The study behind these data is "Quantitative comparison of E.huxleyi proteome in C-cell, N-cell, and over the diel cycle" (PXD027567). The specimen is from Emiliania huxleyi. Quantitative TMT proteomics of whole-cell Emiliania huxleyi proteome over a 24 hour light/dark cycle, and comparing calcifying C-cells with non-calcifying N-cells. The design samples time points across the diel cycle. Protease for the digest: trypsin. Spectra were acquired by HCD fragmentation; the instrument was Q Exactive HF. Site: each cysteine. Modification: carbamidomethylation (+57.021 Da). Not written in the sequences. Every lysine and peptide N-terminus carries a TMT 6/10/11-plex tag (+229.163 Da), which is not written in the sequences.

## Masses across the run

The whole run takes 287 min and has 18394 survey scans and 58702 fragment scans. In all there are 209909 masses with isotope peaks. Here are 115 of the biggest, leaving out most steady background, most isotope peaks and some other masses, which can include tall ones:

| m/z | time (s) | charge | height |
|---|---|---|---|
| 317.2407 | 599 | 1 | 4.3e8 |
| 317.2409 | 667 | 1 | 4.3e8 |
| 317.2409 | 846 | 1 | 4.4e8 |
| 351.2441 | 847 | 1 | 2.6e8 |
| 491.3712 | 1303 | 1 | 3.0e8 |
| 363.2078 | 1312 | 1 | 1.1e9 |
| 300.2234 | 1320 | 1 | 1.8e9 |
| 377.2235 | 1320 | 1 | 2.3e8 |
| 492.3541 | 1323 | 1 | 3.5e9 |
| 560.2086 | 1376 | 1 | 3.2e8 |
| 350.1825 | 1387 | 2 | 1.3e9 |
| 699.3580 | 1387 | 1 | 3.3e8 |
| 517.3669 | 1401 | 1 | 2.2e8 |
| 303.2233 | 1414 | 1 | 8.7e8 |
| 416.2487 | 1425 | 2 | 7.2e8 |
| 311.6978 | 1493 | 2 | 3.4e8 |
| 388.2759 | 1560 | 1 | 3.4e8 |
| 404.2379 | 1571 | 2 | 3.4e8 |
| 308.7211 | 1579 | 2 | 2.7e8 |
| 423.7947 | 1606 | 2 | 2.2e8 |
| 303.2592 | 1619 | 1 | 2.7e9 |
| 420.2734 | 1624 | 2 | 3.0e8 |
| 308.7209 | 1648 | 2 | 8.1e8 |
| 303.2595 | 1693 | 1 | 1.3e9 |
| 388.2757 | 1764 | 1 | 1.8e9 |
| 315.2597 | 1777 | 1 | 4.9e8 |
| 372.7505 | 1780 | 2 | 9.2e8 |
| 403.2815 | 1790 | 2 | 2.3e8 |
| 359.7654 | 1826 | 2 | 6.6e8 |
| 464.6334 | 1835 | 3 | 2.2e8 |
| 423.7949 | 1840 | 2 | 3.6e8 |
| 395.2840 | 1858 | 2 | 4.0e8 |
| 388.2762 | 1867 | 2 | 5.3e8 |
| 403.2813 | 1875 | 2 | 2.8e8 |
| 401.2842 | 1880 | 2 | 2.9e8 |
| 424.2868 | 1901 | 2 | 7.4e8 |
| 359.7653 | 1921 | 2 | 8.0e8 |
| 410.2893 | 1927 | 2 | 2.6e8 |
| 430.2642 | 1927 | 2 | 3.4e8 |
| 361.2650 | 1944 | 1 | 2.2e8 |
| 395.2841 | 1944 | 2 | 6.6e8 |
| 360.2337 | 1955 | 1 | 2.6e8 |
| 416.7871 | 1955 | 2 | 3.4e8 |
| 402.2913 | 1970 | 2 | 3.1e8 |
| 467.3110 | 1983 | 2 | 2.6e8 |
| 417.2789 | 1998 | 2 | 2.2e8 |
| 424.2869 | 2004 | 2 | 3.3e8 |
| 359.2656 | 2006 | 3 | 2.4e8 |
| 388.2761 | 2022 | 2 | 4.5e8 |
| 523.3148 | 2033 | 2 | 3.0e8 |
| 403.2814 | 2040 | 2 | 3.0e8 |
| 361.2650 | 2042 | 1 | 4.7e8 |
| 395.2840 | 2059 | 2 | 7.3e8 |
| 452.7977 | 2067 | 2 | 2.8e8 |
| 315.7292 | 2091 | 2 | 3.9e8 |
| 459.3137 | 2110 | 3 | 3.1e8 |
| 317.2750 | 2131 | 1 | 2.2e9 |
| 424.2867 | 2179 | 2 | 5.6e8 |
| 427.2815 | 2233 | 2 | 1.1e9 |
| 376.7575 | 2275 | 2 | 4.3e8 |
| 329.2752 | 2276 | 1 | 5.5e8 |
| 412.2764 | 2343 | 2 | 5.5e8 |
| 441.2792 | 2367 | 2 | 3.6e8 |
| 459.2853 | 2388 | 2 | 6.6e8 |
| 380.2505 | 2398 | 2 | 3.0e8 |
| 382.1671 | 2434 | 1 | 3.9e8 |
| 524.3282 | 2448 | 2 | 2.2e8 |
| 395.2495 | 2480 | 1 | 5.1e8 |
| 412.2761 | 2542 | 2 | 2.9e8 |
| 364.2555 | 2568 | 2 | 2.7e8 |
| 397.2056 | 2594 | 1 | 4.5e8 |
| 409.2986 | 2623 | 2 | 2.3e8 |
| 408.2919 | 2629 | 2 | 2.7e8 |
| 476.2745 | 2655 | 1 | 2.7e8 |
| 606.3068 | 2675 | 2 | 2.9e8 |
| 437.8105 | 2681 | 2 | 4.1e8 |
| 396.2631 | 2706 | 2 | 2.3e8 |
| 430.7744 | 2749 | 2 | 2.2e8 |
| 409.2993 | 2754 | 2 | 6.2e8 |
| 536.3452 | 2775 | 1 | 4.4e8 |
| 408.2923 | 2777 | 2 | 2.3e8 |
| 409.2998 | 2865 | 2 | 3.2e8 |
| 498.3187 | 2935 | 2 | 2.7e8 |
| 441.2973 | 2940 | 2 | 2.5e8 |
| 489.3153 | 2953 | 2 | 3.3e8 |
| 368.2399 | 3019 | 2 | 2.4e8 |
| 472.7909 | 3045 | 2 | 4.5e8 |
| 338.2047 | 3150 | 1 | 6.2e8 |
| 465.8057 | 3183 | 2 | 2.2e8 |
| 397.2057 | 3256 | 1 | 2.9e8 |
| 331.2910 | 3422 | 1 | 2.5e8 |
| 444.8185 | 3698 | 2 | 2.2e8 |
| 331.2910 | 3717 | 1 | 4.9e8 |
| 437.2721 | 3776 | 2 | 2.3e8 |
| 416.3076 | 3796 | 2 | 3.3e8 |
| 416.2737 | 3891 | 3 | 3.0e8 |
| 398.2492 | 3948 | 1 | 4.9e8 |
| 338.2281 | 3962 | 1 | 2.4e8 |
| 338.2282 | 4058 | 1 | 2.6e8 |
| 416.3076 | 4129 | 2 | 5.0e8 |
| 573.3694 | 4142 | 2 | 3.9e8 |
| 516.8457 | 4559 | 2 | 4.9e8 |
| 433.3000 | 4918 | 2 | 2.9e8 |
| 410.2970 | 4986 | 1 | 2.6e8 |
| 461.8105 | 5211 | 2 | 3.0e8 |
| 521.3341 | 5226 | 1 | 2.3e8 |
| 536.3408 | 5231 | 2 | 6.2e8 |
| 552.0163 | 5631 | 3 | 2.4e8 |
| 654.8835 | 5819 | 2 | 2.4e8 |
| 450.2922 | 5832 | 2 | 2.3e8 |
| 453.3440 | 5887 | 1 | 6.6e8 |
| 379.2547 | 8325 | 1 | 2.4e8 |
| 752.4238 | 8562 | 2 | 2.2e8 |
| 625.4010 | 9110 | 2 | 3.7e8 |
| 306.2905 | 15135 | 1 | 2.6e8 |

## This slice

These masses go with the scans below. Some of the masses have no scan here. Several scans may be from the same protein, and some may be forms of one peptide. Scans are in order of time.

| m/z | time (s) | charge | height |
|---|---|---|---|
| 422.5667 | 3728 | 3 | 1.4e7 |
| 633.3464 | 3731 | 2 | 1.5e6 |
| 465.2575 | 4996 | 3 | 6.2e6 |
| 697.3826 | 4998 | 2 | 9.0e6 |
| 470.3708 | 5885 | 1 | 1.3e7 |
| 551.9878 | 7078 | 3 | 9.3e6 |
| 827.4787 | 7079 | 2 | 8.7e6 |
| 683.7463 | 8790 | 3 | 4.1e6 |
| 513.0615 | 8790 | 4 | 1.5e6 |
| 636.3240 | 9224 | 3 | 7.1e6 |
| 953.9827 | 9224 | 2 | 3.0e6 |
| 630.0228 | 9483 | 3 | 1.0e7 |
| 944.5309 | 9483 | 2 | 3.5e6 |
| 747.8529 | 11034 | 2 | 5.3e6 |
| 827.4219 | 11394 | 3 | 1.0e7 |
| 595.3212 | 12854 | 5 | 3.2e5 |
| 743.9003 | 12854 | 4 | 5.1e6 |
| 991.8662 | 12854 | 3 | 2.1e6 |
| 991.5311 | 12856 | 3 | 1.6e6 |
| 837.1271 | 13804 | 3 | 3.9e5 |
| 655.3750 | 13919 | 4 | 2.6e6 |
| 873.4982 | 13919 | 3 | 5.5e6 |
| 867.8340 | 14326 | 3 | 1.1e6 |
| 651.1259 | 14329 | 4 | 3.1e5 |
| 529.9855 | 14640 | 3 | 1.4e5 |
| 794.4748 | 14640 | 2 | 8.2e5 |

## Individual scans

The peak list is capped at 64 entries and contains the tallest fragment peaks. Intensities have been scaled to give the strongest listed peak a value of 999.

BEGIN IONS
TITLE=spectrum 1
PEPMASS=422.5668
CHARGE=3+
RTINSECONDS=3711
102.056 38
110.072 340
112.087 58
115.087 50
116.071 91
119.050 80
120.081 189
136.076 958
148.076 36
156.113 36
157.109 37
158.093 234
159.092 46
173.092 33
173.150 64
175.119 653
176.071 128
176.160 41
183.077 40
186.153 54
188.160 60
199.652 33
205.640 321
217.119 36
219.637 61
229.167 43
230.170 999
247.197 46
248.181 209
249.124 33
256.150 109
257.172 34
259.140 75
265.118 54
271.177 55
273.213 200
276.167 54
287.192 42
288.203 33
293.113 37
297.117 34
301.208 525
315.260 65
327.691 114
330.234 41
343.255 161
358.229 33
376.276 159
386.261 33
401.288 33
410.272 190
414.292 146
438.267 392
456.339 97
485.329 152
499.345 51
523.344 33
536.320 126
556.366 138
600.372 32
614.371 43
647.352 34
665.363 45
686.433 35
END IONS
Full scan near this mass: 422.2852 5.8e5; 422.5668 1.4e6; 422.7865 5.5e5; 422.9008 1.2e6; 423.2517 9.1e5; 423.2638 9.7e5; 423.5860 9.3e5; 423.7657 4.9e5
Explained peaks: 102.056 (imm. E), 110.072 (imm. H), 112.087 (imm. R-NH3), 120.081 (imm. F), 136.076 (imm. Y), 157.109 (y1-H2O), 158.093 (y1-NH3), 175.119 (y1), 219.637 (b2++), 230.170 (whole tag), 249.124 (internal FT), 259.140 (y2-NH3), 265.118 (internal YE-CO), 273.213 (a1), 276.167 (y2), 293.113 (internal YE), 301.208 (b1), 410.272 (a2), 438.267 (b2), 536.320 (y4), 647.352 (y5-H2O), 665.363 (y5)
ID: AHYELFTR, 0.99

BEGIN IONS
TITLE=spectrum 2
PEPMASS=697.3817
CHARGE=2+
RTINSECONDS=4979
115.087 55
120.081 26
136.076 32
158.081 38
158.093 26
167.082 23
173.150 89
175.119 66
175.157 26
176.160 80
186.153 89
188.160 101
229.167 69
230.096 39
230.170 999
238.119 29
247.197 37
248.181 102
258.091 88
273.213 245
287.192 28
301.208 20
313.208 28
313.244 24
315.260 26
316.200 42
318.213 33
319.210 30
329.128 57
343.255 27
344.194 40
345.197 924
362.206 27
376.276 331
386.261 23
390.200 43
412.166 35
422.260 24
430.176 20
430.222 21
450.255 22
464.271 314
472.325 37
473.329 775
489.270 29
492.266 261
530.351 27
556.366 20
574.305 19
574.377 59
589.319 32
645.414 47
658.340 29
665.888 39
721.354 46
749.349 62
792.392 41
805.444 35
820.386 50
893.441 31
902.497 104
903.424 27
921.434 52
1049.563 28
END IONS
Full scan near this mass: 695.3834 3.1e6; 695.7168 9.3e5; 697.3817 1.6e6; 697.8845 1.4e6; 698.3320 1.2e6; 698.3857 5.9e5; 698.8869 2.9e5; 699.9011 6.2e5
Explained peaks: 120.081 (imm. F), 230.096 (internal PC-CO), 230.170 (whole tag), 258.091 (internal PC), 329.128 (internal PCA), 345.197 (b1), 376.276 (y1), 430.176 (internal PCAT), 464.271 (a2), 473.329 (y2), 492.266 (b2), 556.366 (y3-H2O), 574.377 (y3), 589.319 (b3), 645.414 (y4), 721.354 (a4), 749.349 (b4), 792.392 (a5), 805.444 (y5), 820.386 (b5), 893.441 (a6), 902.497 (y6), 903.424 (b6-H2O), 921.434 (b6), 1049.563 (y7)
ID: DFPCATPK, 0.99

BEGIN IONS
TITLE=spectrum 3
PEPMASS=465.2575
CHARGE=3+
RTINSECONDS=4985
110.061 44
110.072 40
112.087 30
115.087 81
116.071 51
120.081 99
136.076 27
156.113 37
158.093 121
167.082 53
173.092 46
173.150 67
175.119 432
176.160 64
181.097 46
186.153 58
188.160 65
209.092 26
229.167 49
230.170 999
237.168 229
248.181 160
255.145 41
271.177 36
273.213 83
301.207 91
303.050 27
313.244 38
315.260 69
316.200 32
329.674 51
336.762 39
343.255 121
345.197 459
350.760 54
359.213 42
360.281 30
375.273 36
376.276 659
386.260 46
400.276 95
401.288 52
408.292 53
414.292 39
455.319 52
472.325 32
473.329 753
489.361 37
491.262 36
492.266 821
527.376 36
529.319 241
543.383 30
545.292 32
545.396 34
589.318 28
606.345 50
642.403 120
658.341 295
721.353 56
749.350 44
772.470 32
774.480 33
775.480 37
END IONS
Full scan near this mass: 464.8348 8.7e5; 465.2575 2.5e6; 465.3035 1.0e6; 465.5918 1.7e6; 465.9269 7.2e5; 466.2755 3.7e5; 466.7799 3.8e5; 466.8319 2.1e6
Same neutral mass as scan 2, at another charge and at about the same time. Shared peaks include that scan's b1, b2, b3, b4, y1 and y2.
Explained peaks: 120.081 (imm. F), 230.170 (whole tag), 237.168 (y2++), 345.197 (b1), 376.276 (y1), 455.319 (y2-H2O), 473.329 (y2), 492.266 (b2), 589.318 (b3), 721.353 (a4), 749.350 (b4)
ID: DFPCATPK, 0.95

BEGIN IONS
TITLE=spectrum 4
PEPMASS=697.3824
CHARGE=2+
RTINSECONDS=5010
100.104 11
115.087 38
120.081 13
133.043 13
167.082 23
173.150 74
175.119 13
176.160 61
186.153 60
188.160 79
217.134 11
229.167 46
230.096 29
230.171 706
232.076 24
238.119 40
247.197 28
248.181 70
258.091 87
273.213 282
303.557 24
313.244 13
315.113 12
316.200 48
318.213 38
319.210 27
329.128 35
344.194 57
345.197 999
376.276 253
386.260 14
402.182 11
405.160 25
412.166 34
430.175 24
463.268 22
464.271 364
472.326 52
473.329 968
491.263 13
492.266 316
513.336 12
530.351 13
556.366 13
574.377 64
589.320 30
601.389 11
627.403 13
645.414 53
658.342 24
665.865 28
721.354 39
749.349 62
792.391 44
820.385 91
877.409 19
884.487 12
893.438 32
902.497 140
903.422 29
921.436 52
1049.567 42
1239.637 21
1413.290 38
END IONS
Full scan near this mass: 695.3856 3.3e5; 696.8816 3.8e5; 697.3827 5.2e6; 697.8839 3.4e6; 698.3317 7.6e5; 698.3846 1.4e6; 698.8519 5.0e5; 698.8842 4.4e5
Same neutral mass as scan 3, at another charge and at about the same time. Recurring here: that scan's b1, b2, b3, b4, y1 and y2.
Explained peaks: 120.081 (imm. F), 133.043 (imm. C(cam)), 230.096 (internal PC-CO), 230.171 (whole tag), 232.076 (internal CA), 258.091 (internal PC), 329.128 (internal PCA), 345.197 (b1), 376.276 (y1), 405.160 (internal FPC), 430.175 (internal PCAT), 464.271 (a2), 473.329 (y2), 492.266 (b2), 556.366 (y3-H2O), 574.377 (y3), 589.320 (b3), 627.403 (y4-H2O), 645.414 (y4), 721.354 (a4), 749.349 (b4), 792.391 (a5), 820.385 (b5), 884.487 (y6-H2O), 893.438 (a6), 902.497 (y6), 903.422 (b6-H2O), 921.436 (b6), 1049.567 (y7)
ID: DFPCATPK, 0.99

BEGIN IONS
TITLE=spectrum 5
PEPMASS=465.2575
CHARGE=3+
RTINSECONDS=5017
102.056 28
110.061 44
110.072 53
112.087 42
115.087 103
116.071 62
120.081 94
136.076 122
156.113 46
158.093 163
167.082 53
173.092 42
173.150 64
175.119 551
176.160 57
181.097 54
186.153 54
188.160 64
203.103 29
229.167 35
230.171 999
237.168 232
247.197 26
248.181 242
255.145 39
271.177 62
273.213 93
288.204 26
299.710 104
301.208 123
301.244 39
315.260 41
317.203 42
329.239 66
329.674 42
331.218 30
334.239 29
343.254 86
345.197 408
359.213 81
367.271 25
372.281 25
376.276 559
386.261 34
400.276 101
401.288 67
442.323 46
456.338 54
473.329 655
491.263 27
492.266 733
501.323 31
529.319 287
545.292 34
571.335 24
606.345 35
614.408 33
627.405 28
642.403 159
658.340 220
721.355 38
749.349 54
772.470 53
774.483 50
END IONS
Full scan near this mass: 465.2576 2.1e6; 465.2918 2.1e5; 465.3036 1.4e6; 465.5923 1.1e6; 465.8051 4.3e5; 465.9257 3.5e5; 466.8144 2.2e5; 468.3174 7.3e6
Same precursor as scan 3. The peaks in common include scan 3's b1, b2, b4, y1, y2 and y2++.
Explained peaks: 120.081 (imm. F), 230.171 (whole tag), 237.168 (y2++), 317.203 (a1), 345.197 (b1), 376.276 (y1), 473.329 (y2), 492.266 (b2), 627.405 (y4-H2O), 721.355 (a4), 749.349 (b4)
ID: DFPCATPK, 0.98

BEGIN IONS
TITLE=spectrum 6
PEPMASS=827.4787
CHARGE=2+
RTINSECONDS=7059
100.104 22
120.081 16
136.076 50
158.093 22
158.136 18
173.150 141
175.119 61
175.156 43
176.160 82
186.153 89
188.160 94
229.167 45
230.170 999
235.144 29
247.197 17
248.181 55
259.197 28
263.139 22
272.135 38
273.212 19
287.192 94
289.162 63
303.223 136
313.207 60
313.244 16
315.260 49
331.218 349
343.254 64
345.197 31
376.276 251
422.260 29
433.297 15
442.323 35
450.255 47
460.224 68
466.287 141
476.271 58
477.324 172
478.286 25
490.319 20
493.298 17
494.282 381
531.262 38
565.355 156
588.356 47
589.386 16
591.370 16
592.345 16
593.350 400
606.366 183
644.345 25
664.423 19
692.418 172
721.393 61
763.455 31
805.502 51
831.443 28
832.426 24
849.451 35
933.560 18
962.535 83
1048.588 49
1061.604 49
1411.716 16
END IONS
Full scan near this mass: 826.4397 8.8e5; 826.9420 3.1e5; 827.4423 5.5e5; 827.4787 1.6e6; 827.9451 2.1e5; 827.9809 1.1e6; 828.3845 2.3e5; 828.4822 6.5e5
Explained peaks: 136.076 (imm. Y), 230.170 (whole tag), 235.144 (internal YV-CO), 263.139 (internal YV), 303.223 (a1), 331.218 (b1), 376.276 (y1), 466.287 (a2), 476.271 (b2-H2O), 477.324 (y2), 494.282 (b2), 565.355 (a3), 588.356 (y3-H2O), 593.350 (b3), 606.366 (y3), 664.423 (a4), 692.418 (b4), 721.393 (y4), 805.502 (b5), 831.443 (y5-H2O), 832.426 (y5-NH3), 849.451 (y5), 933.560 (b6), 962.535 (y6), 1048.588 (b7), 1061.604 (y7)
ID: TYVVLQDETK, 0.99

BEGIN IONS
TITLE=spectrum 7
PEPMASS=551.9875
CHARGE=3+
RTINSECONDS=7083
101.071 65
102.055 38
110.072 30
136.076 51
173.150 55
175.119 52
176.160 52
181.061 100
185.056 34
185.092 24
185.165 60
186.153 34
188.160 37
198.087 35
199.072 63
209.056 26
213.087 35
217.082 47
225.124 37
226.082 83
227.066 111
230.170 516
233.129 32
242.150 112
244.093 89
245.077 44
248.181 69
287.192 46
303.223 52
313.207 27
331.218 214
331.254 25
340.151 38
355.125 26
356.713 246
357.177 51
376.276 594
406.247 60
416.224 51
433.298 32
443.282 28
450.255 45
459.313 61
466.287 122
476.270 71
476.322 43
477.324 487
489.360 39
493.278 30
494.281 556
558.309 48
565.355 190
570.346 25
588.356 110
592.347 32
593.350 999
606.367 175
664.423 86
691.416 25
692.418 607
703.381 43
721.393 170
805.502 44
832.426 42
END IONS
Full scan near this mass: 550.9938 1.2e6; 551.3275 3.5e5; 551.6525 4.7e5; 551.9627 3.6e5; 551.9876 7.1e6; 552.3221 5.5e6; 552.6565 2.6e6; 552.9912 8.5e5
The same neutral mass as scan 6, at another charge and at about the same time. Recurring here: that scan's b2, b3, b4, b5, y1, y2, y3 and y4.
Explained peaks: 101.071 (imm. Q), 102.055 (imm. E), 136.076 (imm. Y), 217.082 (internal DE-CO), 227.066 (internal DE-H2O), 230.170 (whole tag), 242.150 (internal LQ), 244.093 (internal QD), 245.077 (internal DE), 303.223 (a1), 331.218 (b1), 357.177 (internal LQD), 376.276 (y1), 416.224 (y5-H2O++), 459.313 (y2-H2O), 466.287 (a2), 476.270 (b2-H2O), 477.324 (y2), 494.281 (b2), 565.355 (a3), 588.356 (y3-H2O), 593.350 (b3), 606.367 (y3), 664.423 (a4), 692.418 (b4), 703.381 (y4-H2O), 721.393 (y4), 805.502 (b5), 832.426 (y5-NH3)
ID: TYVVLQDETK, 0.99

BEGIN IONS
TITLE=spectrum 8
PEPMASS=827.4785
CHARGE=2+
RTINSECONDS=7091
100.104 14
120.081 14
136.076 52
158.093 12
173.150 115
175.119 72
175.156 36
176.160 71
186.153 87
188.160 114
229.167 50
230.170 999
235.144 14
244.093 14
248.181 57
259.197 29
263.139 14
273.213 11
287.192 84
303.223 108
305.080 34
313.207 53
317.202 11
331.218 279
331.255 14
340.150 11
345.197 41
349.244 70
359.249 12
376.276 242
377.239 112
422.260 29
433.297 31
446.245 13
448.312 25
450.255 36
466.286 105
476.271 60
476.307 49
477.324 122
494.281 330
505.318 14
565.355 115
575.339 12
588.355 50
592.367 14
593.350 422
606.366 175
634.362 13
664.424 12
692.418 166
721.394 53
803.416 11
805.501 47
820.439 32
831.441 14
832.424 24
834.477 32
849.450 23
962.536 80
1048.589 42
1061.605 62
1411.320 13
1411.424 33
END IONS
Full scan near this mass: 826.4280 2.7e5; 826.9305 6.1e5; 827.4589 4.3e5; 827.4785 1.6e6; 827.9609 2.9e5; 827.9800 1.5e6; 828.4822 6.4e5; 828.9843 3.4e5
Same precursor as scan 6. The peaks in common include scan 6's b7, y1, y2, y3, y4, y5, y6 and y7.
Explained peaks: 136.076 (imm. Y), 230.170 (whole tag), 235.144 (internal YV-CO), 244.093 (internal QD), 263.139 (internal YV), 303.223 (a1), 331.218 (b1), 359.249 (y1-NH3), 376.276 (y1), 466.286 (a2), 476.271 (b2-H2O), 477.324 (y2), 494.281 (b2), 565.355 (a3), 575.339 (b3-H2O), 588.355 (y3-H2O), 593.350 (b3), 606.366 (y3), 664.424 (a4), 692.418 (b4), 721.394 (y4), 805.501 (b5), 831.441 (y5-H2O), 832.424 (y5-NH3), 849.450 (y5), 962.536 (y6), 1048.589 (b7), 1061.605 (y7)
ID: TYVVLQDETK, 0.99

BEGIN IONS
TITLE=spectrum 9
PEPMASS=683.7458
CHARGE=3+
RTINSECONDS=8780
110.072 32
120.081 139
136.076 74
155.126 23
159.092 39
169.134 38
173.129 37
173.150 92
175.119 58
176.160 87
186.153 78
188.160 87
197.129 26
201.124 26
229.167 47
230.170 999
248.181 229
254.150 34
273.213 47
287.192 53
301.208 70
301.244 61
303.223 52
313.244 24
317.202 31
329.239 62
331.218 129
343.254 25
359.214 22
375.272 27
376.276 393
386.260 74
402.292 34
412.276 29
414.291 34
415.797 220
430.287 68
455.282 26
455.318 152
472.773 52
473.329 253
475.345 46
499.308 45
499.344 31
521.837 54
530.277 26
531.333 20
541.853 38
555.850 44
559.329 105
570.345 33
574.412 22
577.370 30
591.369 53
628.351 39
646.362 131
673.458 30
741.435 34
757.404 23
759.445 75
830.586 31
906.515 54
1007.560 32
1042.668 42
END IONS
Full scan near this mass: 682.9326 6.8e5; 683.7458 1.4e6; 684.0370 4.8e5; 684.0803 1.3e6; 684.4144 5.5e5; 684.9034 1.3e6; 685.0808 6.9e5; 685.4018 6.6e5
Explained peaks: 120.081 (imm. F), 230.170 (whole tag), 303.223 (a1), 331.218 (b1), 376.276 (y1), 402.292 (a2), 412.276 (b2-H2O), 415.797 (y3++), 430.287 (b2), 455.318 (y2-H2O), 473.329 (y2), 521.837 (y5++), 531.333 (a3), 559.329 (b3), 570.345 (internal PDK), 628.351 (b4-H2O), 646.362 (b4), 741.435 (b5-H2O), 759.445 (b5), 830.586 (y3), 906.515 (b6), 1007.560 (b7), 1042.668 (y5)
ID: TVESLFTPDKPK, 0.99

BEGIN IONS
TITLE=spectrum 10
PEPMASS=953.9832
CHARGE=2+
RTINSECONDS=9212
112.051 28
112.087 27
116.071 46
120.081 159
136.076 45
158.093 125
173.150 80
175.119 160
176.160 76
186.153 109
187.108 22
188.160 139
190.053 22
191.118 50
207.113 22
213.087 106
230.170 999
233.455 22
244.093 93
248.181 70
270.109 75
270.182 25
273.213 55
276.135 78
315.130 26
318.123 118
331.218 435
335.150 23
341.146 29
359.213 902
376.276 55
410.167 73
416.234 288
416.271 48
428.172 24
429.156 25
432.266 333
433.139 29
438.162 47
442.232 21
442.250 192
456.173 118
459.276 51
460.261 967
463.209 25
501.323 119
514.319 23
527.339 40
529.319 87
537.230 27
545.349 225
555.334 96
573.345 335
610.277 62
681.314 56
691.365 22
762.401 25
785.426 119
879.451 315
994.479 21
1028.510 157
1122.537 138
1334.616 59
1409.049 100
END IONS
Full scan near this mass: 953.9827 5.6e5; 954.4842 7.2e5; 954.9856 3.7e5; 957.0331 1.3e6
Explained peaks: 112.087 (imm. R-NH3), 120.081 (imm. F), 158.093 (y1-NH3), 175.119 (y1), 213.087 (internal PD), 230.170 (whole tag), 244.093 (internal DGA), 270.109 (internal PDG), 270.182 (internal VVA), 276.135 (internal FQ), 318.123 (y2-NH3), 331.218 (a1), 335.150 (y2), 341.146 (internal PDGA), 359.213 (b1), 432.266 (a2), 442.250 (b2-H2O), 456.173 (internal PDGAD), 460.261 (b2), 463.209 (y3), 545.349 (a3), 555.334 (b3-H2O), 573.345 (b3), 610.277 (y4), 681.314 (y5), 785.426 (b5), 879.451 (y7), 994.479 (y8), 1028.510 (b8), 1122.537 (y10), 1334.616 (y12)
ID: ETLPDGADVVAFQCR, 0.99

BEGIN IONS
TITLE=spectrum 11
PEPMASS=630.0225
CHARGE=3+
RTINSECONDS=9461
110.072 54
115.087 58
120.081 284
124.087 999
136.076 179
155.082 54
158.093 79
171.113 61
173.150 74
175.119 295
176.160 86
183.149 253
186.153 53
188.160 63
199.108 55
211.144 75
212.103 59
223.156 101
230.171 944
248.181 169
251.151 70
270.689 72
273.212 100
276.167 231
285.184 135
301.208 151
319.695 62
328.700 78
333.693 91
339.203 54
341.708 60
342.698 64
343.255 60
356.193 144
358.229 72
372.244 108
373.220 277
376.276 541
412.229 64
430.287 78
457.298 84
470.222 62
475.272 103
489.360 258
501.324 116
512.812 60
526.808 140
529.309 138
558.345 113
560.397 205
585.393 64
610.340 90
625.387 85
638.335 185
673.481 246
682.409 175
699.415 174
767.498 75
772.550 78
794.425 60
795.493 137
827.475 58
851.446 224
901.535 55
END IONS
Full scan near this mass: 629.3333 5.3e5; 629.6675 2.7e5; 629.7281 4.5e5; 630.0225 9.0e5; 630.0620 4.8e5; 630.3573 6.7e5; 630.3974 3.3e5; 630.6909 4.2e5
Explained peaks: 136.076 (imm. Y), 158.093 (y1-NH3), 175.119 (y1), 212.103 (internal GGP), 230.171 (whole tag), 276.167 (y2), 339.203 (internal PLQ), 356.193 (y3-NH3), 373.220 (y3), 475.272 (b3), 529.309 (y5), 610.340 (a4), 638.335 (b4), 699.415 (y7), 794.425 (b6), 827.475 (y8), 851.446 (b7)
ID: GSTYVGGPLQGLGVPTR, 0.99

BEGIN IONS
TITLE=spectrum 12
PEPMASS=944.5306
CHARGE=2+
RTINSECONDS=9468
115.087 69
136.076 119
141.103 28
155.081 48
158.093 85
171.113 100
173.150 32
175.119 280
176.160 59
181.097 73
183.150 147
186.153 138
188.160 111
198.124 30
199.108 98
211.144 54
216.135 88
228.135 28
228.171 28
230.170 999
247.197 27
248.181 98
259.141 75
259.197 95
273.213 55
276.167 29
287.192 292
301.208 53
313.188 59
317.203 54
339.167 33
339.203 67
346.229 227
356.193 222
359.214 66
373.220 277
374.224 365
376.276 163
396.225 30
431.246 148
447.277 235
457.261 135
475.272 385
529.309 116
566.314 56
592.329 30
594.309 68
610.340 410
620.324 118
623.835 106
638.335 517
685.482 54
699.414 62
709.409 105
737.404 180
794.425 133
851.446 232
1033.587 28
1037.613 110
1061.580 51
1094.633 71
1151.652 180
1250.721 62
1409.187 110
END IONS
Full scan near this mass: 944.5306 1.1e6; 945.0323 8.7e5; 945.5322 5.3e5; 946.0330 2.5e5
The same neutral mass as scan 11, at another charge and at about the same time. Shared peaks include that scan's b4, b6, b7, y1, y2, y3, y5 and y7.
Explained peaks: 136.076 (imm. Y), 155.081 (internal GP), 158.093 (y1-NH3), 171.113 (internal GL), 175.119 (y1), 181.097 (internal PT-H2O), 183.150 (internal PL-CO), 199.108 (internal PT), 211.144 (internal PL), 228.135 (internal GLG), 230.170 (whole tag), 259.141 (y2-NH3), 259.197 (a1), 276.167 (y2), 287.192 (b1), 339.203 (internal PLQ), 346.229 (a2), 356.193 (y3-NH3), 373.220 (y3), 374.224 (b2), 396.225 (internal GPLQ), 447.277 (a3), 457.261 (b3-H2O), 475.272 (b3), 529.309 (y5), 610.340 (a4), 620.324 (b4-H2O), 638.335 (b4), 699.414 (y7), 709.409 (a5), 737.404 (b5), 794.425 (b6), 851.446 (b7), 1033.587 (a9), 1037.613 (y10), 1061.580 (b9), 1094.633 (y11), 1151.652 (y12), 1250.721 (y13)
ID: GSTYVGGPLQGLGVPTR, 0.99

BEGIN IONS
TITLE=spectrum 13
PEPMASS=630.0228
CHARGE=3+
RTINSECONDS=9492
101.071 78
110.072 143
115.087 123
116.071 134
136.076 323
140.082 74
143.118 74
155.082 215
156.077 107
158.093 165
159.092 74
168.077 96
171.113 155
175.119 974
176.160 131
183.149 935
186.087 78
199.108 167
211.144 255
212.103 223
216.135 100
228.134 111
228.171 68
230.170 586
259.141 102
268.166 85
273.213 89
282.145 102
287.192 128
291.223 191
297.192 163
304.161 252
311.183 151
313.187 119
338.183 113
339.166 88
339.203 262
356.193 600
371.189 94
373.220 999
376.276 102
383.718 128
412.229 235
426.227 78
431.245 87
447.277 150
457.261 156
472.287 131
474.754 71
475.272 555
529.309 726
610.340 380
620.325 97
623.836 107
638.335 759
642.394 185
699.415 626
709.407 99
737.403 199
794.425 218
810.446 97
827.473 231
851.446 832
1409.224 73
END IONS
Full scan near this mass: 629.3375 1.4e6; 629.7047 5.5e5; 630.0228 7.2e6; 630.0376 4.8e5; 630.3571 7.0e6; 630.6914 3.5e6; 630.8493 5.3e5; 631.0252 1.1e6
The same neutral mass as scan 12, in a different charge state and at about the same time. Recurring here: that scan's b4, b5, b6, b7, y1, y3, y5 and y7.
Explained peaks: 101.071 (imm. Q), 136.076 (imm. Y), 143.118 (internal GL-CO), 155.082 (internal GP), 158.093 (y1-NH3), 171.113 (internal GL), 175.119 (y1), 183.149 (internal PL-CO), 186.087 (internal QG), 199.108 (internal PT), 211.144 (internal PL), 212.103 (internal GGP), 228.134 (y4-NH3++), 230.170 (whole tag), 259.141 (y2-NH3), 268.166 (internal GPL), 287.192 (b1), 313.187 (y6-NH3++), 339.203 (internal PLQ), 356.193 (y3-NH3), 373.220 (y3), 447.277 (a3), 457.261 (b3-H2O), 472.287 (y4), 475.272 (b3), 529.309 (y5), 610.340 (a4), 620.325 (b4-H2O), 638.335 (b4), 642.394 (y6), 699.415 (y7), 709.407 (a5), 737.403 (b5), 794.425 (b6), 810.446 (y8-NH3), 827.473 (y8), 851.446 (b7)
ID: GSTYVGGPLQGLGVPTR, 0.99

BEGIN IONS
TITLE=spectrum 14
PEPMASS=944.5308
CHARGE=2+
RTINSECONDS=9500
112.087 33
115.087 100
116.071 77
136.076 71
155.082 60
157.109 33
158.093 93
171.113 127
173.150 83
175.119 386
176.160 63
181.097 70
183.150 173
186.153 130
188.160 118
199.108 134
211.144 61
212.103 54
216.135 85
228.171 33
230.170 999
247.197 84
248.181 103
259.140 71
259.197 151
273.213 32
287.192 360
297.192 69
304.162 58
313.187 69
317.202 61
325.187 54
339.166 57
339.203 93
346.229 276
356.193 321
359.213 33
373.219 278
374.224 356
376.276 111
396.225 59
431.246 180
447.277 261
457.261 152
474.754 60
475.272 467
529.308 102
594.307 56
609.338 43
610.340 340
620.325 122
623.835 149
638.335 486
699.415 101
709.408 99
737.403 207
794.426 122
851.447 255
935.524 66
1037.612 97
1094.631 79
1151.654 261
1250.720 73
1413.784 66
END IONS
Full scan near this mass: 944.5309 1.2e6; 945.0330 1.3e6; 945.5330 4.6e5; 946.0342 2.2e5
Same precursor as scan 12. Recurring here: that scan's y1, y3, y5, y7, y10, y11, y12 and y13.
Explained peaks: 112.087 (imm. R-NH3), 136.076 (imm. Y), 155.082 (internal GP), 157.109 (y1-H2O), 158.093 (y1-NH3), 171.113 (internal GL), 175.119 (y1), 181.097 (internal PT-H2O), 183.150 (internal PL-CO), 199.108 (internal PT), 211.144 (internal PL), 212.103 (internal GGP), 230.170 (whole tag), 259.140 (y2-NH3), 259.197 (a1), 287.192 (b1), 325.187 (internal GGPL), 339.203 (internal PLQ), 346.229 (a2), 356.193 (y3-NH3), 373.219 (y3), 374.224 (b2), 396.225 (internal GPLQ), 447.277 (a3), 457.261 (b3-H2O), 475.272 (b3), 529.308 (y5), 610.340 (a4), 620.325 (b4-H2O), 638.335 (b4), 699.415 (y7), 709.408 (a5), 737.403 (b5), 794.426 (b6), 851.447 (b7), 935.524 (precursor-H2O++), 1037.612 (y10), 1094.631 (y11), 1151.654 (y12), 1250.720 (y13), 1413.784 (y14)
ID: GSTYVGGPLQGLGVPTR, 0.99

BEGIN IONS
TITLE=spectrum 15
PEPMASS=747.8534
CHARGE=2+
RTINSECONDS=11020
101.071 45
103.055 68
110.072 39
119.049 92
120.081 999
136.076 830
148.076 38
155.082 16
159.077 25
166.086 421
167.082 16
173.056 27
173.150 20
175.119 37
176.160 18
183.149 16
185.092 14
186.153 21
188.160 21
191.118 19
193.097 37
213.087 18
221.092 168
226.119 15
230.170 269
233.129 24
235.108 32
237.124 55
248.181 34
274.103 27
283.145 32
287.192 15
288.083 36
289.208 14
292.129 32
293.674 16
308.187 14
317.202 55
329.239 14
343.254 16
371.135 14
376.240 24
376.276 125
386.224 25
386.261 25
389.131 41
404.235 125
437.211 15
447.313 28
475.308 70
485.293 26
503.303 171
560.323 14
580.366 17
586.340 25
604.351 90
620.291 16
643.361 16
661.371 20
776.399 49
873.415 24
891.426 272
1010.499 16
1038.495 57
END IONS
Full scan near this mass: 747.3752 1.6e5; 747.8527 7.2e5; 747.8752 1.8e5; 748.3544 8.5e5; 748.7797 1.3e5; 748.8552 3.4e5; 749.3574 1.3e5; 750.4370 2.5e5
Explained peaks: 120.081 (imm. F), 136.076 (imm. Y), 148.076 (y1-H2O), 159.077 (internal TG), 166.086 (y1), 173.056 (internal GD), 193.097 (internal YG-CO), 221.092 (internal YG), 230.170 (whole tag), 237.124 (y2), 274.103 (internal TGD), 288.083 (internal GDD), 289.208 (a1), 292.129 (internal YGA), 317.202 (b1), 376.240 (a2), 386.224 (b2-H2O), 389.131 (internal TGDD), 404.235 (b2), 475.308 (a3), 485.293 (b3-H2O), 503.303 (b3), 586.340 (b4-H2O), 604.351 (b4), 643.361 (b5-H2O), 661.371 (b5), 776.399 (b6), 873.415 (b7-H2O), 891.426 (b7), 1010.499 (a8), 1038.495 (b8)
ID: SSVTGDDFYGAF, 0.99

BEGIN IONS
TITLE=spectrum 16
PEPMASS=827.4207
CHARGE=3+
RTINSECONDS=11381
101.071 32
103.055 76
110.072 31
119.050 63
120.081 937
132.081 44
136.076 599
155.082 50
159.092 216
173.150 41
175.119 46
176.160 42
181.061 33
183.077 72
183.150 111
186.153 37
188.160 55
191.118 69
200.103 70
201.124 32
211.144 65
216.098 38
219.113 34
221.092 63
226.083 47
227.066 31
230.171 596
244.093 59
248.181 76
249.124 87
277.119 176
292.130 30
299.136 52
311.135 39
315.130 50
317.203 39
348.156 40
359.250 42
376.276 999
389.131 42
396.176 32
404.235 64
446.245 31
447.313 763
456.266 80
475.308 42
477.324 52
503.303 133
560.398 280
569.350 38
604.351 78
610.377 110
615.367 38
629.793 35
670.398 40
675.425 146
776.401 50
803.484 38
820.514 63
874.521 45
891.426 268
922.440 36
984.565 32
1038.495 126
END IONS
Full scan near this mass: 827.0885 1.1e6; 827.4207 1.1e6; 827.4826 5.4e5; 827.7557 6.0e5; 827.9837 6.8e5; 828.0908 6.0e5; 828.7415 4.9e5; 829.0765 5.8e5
Explained peaks: 101.071 (imm. Q), 120.081 (imm. F), 136.076 (imm. Y), 191.118 (internal AF-CO), 200.103 (internal AQ), 201.124 (internal VT), 216.098 (internal QD-CO), 219.113 (internal AF), 221.092 (internal YG), 230.171 (whole tag), 244.093 (internal QD), 249.124 (internal FE-CO), 277.119 (internal FE), 292.130 (internal YGA), 315.130 (internal AQD), 317.203 (b1), 348.156 (internal AFE), 359.250 (y1-NH3), 376.276 (y1), 389.131 (internal TGDD), 404.235 (b2), 447.313 (y2), 475.308 (a3), 503.303 (b3), 560.398 (y3), 604.351 (b4), 675.425 (y4), 776.401 (b6), 803.484 (y5), 874.521 (y6), 891.426 (b7), 1038.495 (b8)
ID: SSVTGDDFYGAFEAQDLAK via the M+1 peak, 0.99

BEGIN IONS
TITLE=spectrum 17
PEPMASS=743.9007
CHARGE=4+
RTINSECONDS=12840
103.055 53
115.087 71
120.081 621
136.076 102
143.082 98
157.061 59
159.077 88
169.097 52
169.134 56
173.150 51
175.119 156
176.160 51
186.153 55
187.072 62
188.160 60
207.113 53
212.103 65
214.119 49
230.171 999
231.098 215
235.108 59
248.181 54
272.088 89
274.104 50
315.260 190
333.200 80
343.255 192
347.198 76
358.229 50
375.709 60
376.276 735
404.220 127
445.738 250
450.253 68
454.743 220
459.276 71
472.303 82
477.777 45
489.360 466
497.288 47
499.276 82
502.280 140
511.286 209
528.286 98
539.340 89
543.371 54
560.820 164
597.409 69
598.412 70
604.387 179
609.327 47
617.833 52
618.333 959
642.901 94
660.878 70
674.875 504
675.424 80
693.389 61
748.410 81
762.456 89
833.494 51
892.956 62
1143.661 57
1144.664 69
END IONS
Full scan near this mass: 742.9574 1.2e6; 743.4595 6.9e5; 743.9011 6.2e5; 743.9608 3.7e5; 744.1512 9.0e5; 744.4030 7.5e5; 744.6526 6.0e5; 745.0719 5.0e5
Explained peaks: 115.087 (internal AA-CO), 120.081 (imm. F), 143.082 (internal AA), 159.077 (internal GT), 187.072 (internal DA), 207.113 (internal FS-CO), 214.119 (internal AAA), 230.171 (whole tag), 235.108 (internal FS), 274.104 (internal SDA), 347.198 (b4++), 358.229 (b1), 375.709 (b5++), 376.276 (y1), 404.220 (b6++), 445.738 (b7-H2O++), 454.743 (b7++), 459.276 (b2), 489.360 (y2), 502.280 (b8-H2O++), 511.286 (b8++), 560.820 (b9++), 604.387 (y3), 609.327 (b10-H2O++), 618.333 (b10++), 674.875 (b11++), 675.424 (y4), 693.389 (b4), 748.410 (b12++), 762.456 (y5), 833.494 (y6), 892.956 (b15++)
ID: QTPHGGTLVDLFSSDAAAAAASADIK, 0.99

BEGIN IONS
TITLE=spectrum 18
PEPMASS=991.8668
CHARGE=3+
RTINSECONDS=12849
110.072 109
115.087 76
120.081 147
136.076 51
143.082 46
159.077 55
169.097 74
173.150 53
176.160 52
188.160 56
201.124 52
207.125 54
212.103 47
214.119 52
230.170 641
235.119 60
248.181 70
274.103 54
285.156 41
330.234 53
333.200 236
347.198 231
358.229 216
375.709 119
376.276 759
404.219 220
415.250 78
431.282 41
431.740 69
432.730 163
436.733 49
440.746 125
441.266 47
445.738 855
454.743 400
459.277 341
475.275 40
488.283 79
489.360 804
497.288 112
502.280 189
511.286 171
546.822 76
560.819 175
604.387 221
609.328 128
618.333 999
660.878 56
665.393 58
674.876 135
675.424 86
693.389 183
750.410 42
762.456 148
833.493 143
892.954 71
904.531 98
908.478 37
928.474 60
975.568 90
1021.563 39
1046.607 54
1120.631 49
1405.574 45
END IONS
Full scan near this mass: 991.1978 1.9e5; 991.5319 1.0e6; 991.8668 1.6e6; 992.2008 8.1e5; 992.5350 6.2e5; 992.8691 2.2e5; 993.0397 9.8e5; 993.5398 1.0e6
Explained peaks: 110.072 (imm. H), 115.087 (internal AA-CO), 120.081 (imm. F), 143.082 (internal AA), 159.077 (internal GT), 207.125 (internal PH-CO), 214.119 (internal AAA), 230.170 (whole tag), 235.119 (internal PH), 274.103 (internal SDA), 285.156 (internal AAAA), 330.234 (a1), 347.198 (b4++), 358.229 (b1), 375.709 (b5++), 376.276 (y1), 404.219 (b6++), 431.282 (a2), 441.266 (b2-H2O), 445.738 (b7-H2O++), 454.743 (b7++), 459.277 (b2), 488.283 (y8++), 489.360 (y2), 502.280 (b8-H2O++), 511.286 (b8++), 560.819 (b9++), 604.387 (y3), 609.328 (b10-H2O++), 618.333 (b10++), 665.393 (a4), 674.876 (b11++), 675.424 (y4), 693.389 (b4), 750.410 (b5), 762.456 (y5), 833.493 (y6), 892.954 (b15++), 904.531 (y7), 908.478 (b7), 928.474 (b16++), 975.568 (y8), 1021.563 (b8), 1046.607 (y9), 1120.631 (b9)
ID: QTPHGGTLVDLFSSDAAAAAASADIK via the M+1 peak, 0.99

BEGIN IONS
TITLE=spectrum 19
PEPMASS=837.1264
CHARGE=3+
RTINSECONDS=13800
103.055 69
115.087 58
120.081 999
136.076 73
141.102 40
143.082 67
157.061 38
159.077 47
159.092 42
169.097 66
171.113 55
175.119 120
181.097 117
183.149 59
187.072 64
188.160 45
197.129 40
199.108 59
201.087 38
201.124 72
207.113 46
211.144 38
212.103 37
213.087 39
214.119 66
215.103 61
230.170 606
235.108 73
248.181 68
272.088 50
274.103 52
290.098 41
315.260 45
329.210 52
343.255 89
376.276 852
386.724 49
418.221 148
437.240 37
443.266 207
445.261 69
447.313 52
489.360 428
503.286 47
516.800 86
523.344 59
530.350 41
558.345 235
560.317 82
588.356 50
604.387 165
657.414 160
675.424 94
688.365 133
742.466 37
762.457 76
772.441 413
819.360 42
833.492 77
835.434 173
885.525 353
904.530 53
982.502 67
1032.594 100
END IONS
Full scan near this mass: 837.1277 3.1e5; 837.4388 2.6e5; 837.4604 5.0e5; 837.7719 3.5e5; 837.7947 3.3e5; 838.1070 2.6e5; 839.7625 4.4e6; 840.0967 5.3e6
Against scan 17, the neutral mass is about 463.22 Da lighter. Recurring here: that scan's y1, y2, y3, y4, y5 and y6.
Explained peaks: 115.087 (internal AA-CO), 120.081 (imm. F), 143.082 (internal AA), 159.077 (internal GT), 187.072 (internal DA), 207.113 (internal FS-CO), 214.119 (internal AAA), 215.103 (internal VD), 230.170 (whole tag), 235.108 (internal FS), 272.088 (internal SSD-H2O), 274.103 (internal SDA), 290.098 (internal SSD), 329.210 (y4-H2O++), 376.276 (y1), 445.261 (b3), 489.360 (y2), 530.350 (a4), 558.345 (b4), 604.387 (y3), 657.414 (b5), 675.424 (y4), 762.457 (y5), 772.441 (b6), 833.492 (y6), 885.525 (b7), 904.530 (y7), 1032.594 (b8)
ID: GGTLVDLFSSDAAAAAASADIK, 0.99

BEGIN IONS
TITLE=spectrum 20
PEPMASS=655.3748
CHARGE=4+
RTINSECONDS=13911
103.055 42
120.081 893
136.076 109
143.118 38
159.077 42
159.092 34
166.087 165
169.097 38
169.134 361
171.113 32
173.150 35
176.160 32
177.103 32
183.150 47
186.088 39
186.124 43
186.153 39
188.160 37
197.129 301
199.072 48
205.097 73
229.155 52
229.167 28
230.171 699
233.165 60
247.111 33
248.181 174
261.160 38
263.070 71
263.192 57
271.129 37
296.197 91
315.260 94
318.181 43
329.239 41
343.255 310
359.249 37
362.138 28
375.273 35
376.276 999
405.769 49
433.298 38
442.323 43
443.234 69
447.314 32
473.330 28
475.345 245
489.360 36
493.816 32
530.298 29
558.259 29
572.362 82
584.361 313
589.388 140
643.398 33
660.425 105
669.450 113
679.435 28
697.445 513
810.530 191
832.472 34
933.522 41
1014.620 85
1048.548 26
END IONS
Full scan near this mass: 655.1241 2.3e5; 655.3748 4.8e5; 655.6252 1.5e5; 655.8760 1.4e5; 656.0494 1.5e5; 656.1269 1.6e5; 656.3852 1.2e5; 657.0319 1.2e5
Explained peaks: 120.081 (imm. F), 143.118 (internal GL-CO), 159.077 (internal TG), 169.134 (internal PV-CO), 171.113 (internal GL), 177.103 (internal FG-CO), 186.088 (internal AN), 197.129 (internal PV), 205.097 (internal FG), 230.171 (whole tag), 233.165 (internal IF-CO), 247.111 (internal VM[Oxidation]), 261.160 (internal IF), 263.070 (internal M[Oxidation]D), 296.197 (internal PVV), 315.260 (a1), 318.181 (internal IFG), 343.255 (b1), 359.249 (y1-NH3), 362.138 (internal VM[Oxidation]D), 376.276 (y1), 443.234 (internal PVVM[Oxidation]), 475.345 (y2), 558.259 (internal PVVM[Oxidation]D), 572.362 (y3-NH3), 584.361 (b4), 589.388 (y3), 643.398 (y4-NH3), 660.425 (y4), 669.450 (a5), 679.435 (b5-H2O), 697.445 (b5), 810.530 (b6), 832.472 (y6), 933.522 (y7), 1014.620 (b8), 1048.548 (y8)
ID: LPSGLIFGLPVVM[Oxidation]DTGDANVK via the M+1 peak, 0.98

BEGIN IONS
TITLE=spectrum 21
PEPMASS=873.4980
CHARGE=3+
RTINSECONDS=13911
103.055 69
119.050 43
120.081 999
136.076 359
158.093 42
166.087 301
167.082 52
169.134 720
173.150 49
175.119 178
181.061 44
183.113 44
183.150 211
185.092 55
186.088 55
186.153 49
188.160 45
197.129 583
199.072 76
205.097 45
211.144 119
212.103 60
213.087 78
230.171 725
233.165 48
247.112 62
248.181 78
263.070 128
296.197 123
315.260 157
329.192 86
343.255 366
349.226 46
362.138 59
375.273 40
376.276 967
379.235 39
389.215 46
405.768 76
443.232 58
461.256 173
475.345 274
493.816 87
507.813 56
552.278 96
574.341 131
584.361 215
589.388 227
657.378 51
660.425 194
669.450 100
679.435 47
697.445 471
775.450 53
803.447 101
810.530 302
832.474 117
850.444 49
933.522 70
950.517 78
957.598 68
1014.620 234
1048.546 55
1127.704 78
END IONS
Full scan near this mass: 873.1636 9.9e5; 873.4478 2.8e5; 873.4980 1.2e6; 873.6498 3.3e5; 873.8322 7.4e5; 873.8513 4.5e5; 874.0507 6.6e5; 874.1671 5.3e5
Explained peaks: 120.081 (imm. F), 158.093 (internal AN-CO), 167.082 (internal PS-H2O), 169.134 (internal PV-CO), 183.150 (internal LP-CO), 185.092 (internal PS), 186.088 (internal AN), 197.129 (internal PV), 205.097 (internal FG), 211.144 (internal LP), 230.171 (whole tag), 247.112 (internal VM[Oxidation]), 263.070 (internal M[Oxidation]D), 296.197 (internal PVV), 315.260 (a1), 343.255 (b1), 362.138 (internal VM[Oxidation]D), 376.276 (y1), 443.232 (internal PVVM[Oxidation]), 475.345 (y2), 584.361 (b4), 589.388 (y3), 660.425 (y4), 669.450 (a5), 679.435 (b5-H2O), 697.445 (b5), 775.450 (y5), 810.530 (b6), 832.474 (y6), 933.522 (y7), 957.598 (b7), 1014.620 (b8), 1048.546 (y8), 1127.704 (b9)
ID: LPSGLIFGLPVVM[Oxidation]DTGDANVK via the M+1 peak, 0.98

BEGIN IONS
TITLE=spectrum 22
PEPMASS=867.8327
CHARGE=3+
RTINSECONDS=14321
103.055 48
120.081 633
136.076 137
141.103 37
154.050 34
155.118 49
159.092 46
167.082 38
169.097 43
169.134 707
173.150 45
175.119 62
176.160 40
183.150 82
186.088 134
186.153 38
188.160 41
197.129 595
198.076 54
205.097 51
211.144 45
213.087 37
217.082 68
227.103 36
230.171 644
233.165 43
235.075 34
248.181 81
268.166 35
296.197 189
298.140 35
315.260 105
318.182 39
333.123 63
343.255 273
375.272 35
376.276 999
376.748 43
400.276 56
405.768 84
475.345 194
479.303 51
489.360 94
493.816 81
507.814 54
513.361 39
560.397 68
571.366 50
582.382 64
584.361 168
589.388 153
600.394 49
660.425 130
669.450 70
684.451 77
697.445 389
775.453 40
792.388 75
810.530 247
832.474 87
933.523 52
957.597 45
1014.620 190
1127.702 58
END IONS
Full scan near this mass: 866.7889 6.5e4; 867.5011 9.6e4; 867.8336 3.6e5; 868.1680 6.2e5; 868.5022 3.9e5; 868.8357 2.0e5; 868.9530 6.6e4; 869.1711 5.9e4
Explained peaks: 120.081 (imm. F), 169.134 (internal PV-CO), 183.150 (internal LP-CO), 186.088 (internal AN), 197.129 (internal PV), 205.097 (internal FG), 211.144 (internal LP), 217.082 (internal DT), 230.171 (whole tag), 268.166 (internal GLP), 296.197 (internal PVV), 315.260 (a1), 318.182 (internal IFG), 343.255 (b1), 376.276 (y1), 475.345 (y2), 584.361 (b4), 589.388 (y3), 660.425 (y4), 669.450 (a5), 697.445 (b5), 775.453 (y5), 810.530 (b6), 832.474 (y6), 933.523 (y7), 957.597 (b7), 1014.620 (b8), 1127.702 (b9)
ID: LPSGLIFGLPVVMDTGDANVK, 0.99

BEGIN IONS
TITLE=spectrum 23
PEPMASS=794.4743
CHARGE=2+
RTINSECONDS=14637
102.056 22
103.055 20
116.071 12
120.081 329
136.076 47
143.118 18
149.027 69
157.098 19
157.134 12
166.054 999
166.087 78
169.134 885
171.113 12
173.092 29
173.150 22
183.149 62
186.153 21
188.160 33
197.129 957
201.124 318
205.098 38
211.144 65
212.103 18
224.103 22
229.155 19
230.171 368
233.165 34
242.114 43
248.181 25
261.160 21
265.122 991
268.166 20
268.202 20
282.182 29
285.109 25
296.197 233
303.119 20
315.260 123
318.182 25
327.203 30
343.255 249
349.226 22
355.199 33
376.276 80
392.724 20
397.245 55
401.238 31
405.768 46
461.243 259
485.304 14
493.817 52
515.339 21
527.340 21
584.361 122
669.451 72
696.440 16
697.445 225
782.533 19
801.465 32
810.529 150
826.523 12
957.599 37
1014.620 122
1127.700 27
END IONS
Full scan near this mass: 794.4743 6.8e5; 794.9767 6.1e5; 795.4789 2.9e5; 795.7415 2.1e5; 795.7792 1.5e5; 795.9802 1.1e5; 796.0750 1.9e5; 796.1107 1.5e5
Relative to scan 22, the neutral mass is about 1013.54 Da lighter. Shared peaks include scan 22's b1, b4, b5, b6, b7, b8 and b9.
Explained peaks: 102.056 (y1-CH4SO), 120.081 (imm. F), 143.118 (internal GL-CO), 166.054 (y1), 169.134 (internal PV-CO), 171.113 (internal GL), 183.149 (internal LP-CO), 197.129 (internal PV), 201.124 (y2-CH4SO), 205.098 (internal FG), 211.144 (internal LP), 224.103 (internal PSG-H2O), 230.171 (whole tag), 233.165 (internal IF-CO), 242.114 (internal PSG), 261.160 (internal IF), 265.122 (y2), 268.166 (internal GLP), 296.197 (internal PVV), 315.260 (a1), 318.182 (internal IFG), 343.255 (b1), 355.199 (internal PSGL), 397.245 (y4-CH4SO), 461.243 (y4), 527.340 (b3), 584.361 (b4), 669.451 (a5), 697.445 (b5), 782.533 (a6), 810.529 (b6), 957.599 (b7), 1014.620 (b8), 1127.700 (b9)
ID: LPSGLIFGLPVVM[Oxidation], 0.99

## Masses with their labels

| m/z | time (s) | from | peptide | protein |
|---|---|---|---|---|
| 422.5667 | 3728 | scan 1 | AHYELFTR | sulfate adenylyltransferase (R1DAZ7) |
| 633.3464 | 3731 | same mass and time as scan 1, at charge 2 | AHYELFTR | sulfate adenylyltransferase (R1DAZ7) |
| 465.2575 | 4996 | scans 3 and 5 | DFPCATPK | sulfate adenylyltransferase (R1DAZ7) |
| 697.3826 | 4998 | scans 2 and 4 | DFPCATPK | sulfate adenylyltransferase (R1DAZ7) |
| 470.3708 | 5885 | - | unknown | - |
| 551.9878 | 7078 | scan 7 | TYVVLQDETK | sulfate adenylyltransferase (R1DAZ7) |
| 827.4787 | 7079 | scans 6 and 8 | TYVVLQDETK | sulfate adenylyltransferase (R1DAZ7) |
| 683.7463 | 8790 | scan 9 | TVESLFTPDKPK | sulfate adenylyltransferase (R1DAZ7) |
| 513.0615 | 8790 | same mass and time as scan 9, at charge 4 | TVESLFTPDKPK | sulfate adenylyltransferase (R1DAZ7) |
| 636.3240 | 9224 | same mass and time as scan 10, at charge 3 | ETLPDGADVVAFQCR | sulfate adenylyltransferase (R1DAZ7) |
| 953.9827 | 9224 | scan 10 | ETLPDGADVVAFQCR | sulfate adenylyltransferase (R1DAZ7) |
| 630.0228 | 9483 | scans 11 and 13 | GSTYVGGPLQGLGVPTR | sulfate adenylyltransferase (R1DAZ7) |
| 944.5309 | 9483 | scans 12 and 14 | GSTYVGGPLQGLGVPTR | sulfate adenylyltransferase (R1DAZ7) |
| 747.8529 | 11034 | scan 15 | SSVTGDDFYGAF | sulfate adenylyltransferase (R1DAZ7) |
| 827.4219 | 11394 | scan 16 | SSVTGDDFYGAFEAQDLAK via the M+1 peak | sulfate adenylyltransferase (R1DAZ7) |
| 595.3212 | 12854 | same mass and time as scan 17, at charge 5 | QTPHGGTLVDLFSSDAAAAAASADIK | sulfate adenylyltransferase (R1DAZ7) |
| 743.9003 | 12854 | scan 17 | QTPHGGTLVDLFSSDAAAAAASADIK | sulfate adenylyltransferase (R1DAZ7) |
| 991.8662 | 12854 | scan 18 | QTPHGGTLVDLFSSDAAAAAASADIK via the M+1 peak | sulfate adenylyltransferase (R1DAZ7) |
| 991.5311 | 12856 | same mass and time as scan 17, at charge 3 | QTPHGGTLVDLFSSDAAAAAASADIK | sulfate adenylyltransferase (R1DAZ7) |
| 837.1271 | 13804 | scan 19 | GGTLVDLFSSDAAAAAASADIK | sulfate adenylyltransferase (R1DAZ7) |
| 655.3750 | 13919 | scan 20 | LPSGLIFGLPVVM[Oxidation]DTGDANVK via the M+1 peak | sulfate adenylyltransferase (R1DAZ7) |
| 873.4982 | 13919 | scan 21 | LPSGLIFGLPVVM[Oxidation]DTGDANVK via the M+1 peak | sulfate adenylyltransferase (R1DAZ7) |
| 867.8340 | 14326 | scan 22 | LPSGLIFGLPVVMDTGDANVK | sulfate adenylyltransferase (R1DAZ7) |
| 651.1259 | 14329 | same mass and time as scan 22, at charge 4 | LPSGLIFGLPVVMDTGDANVK | sulfate adenylyltransferase (R1DAZ7) |
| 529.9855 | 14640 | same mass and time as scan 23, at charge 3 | LPSGLIFGLPVVM[Oxidation] | sulfate adenylyltransferase (R1DAZ7) |
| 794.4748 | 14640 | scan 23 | LPSGLIFGLPVVM[Oxidation] | sulfate adenylyltransferase (R1DAZ7) |

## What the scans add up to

- Scans 1, 2, 3, 4, 5, 6, 7, 8, 9, 10, 11, 12, 13, 14, 15, 16, 17, 18, 19, 20, 21, 22 and 23: 12 peptides of sulfate adenylyltransferase (EMIHUDRAFT_415495, R1DAZ7). These scans cover residues 33-58, 98-118, 136-147, 171-195, 199-213, 219-226, 261-270 and 321-339 of its 412 residues.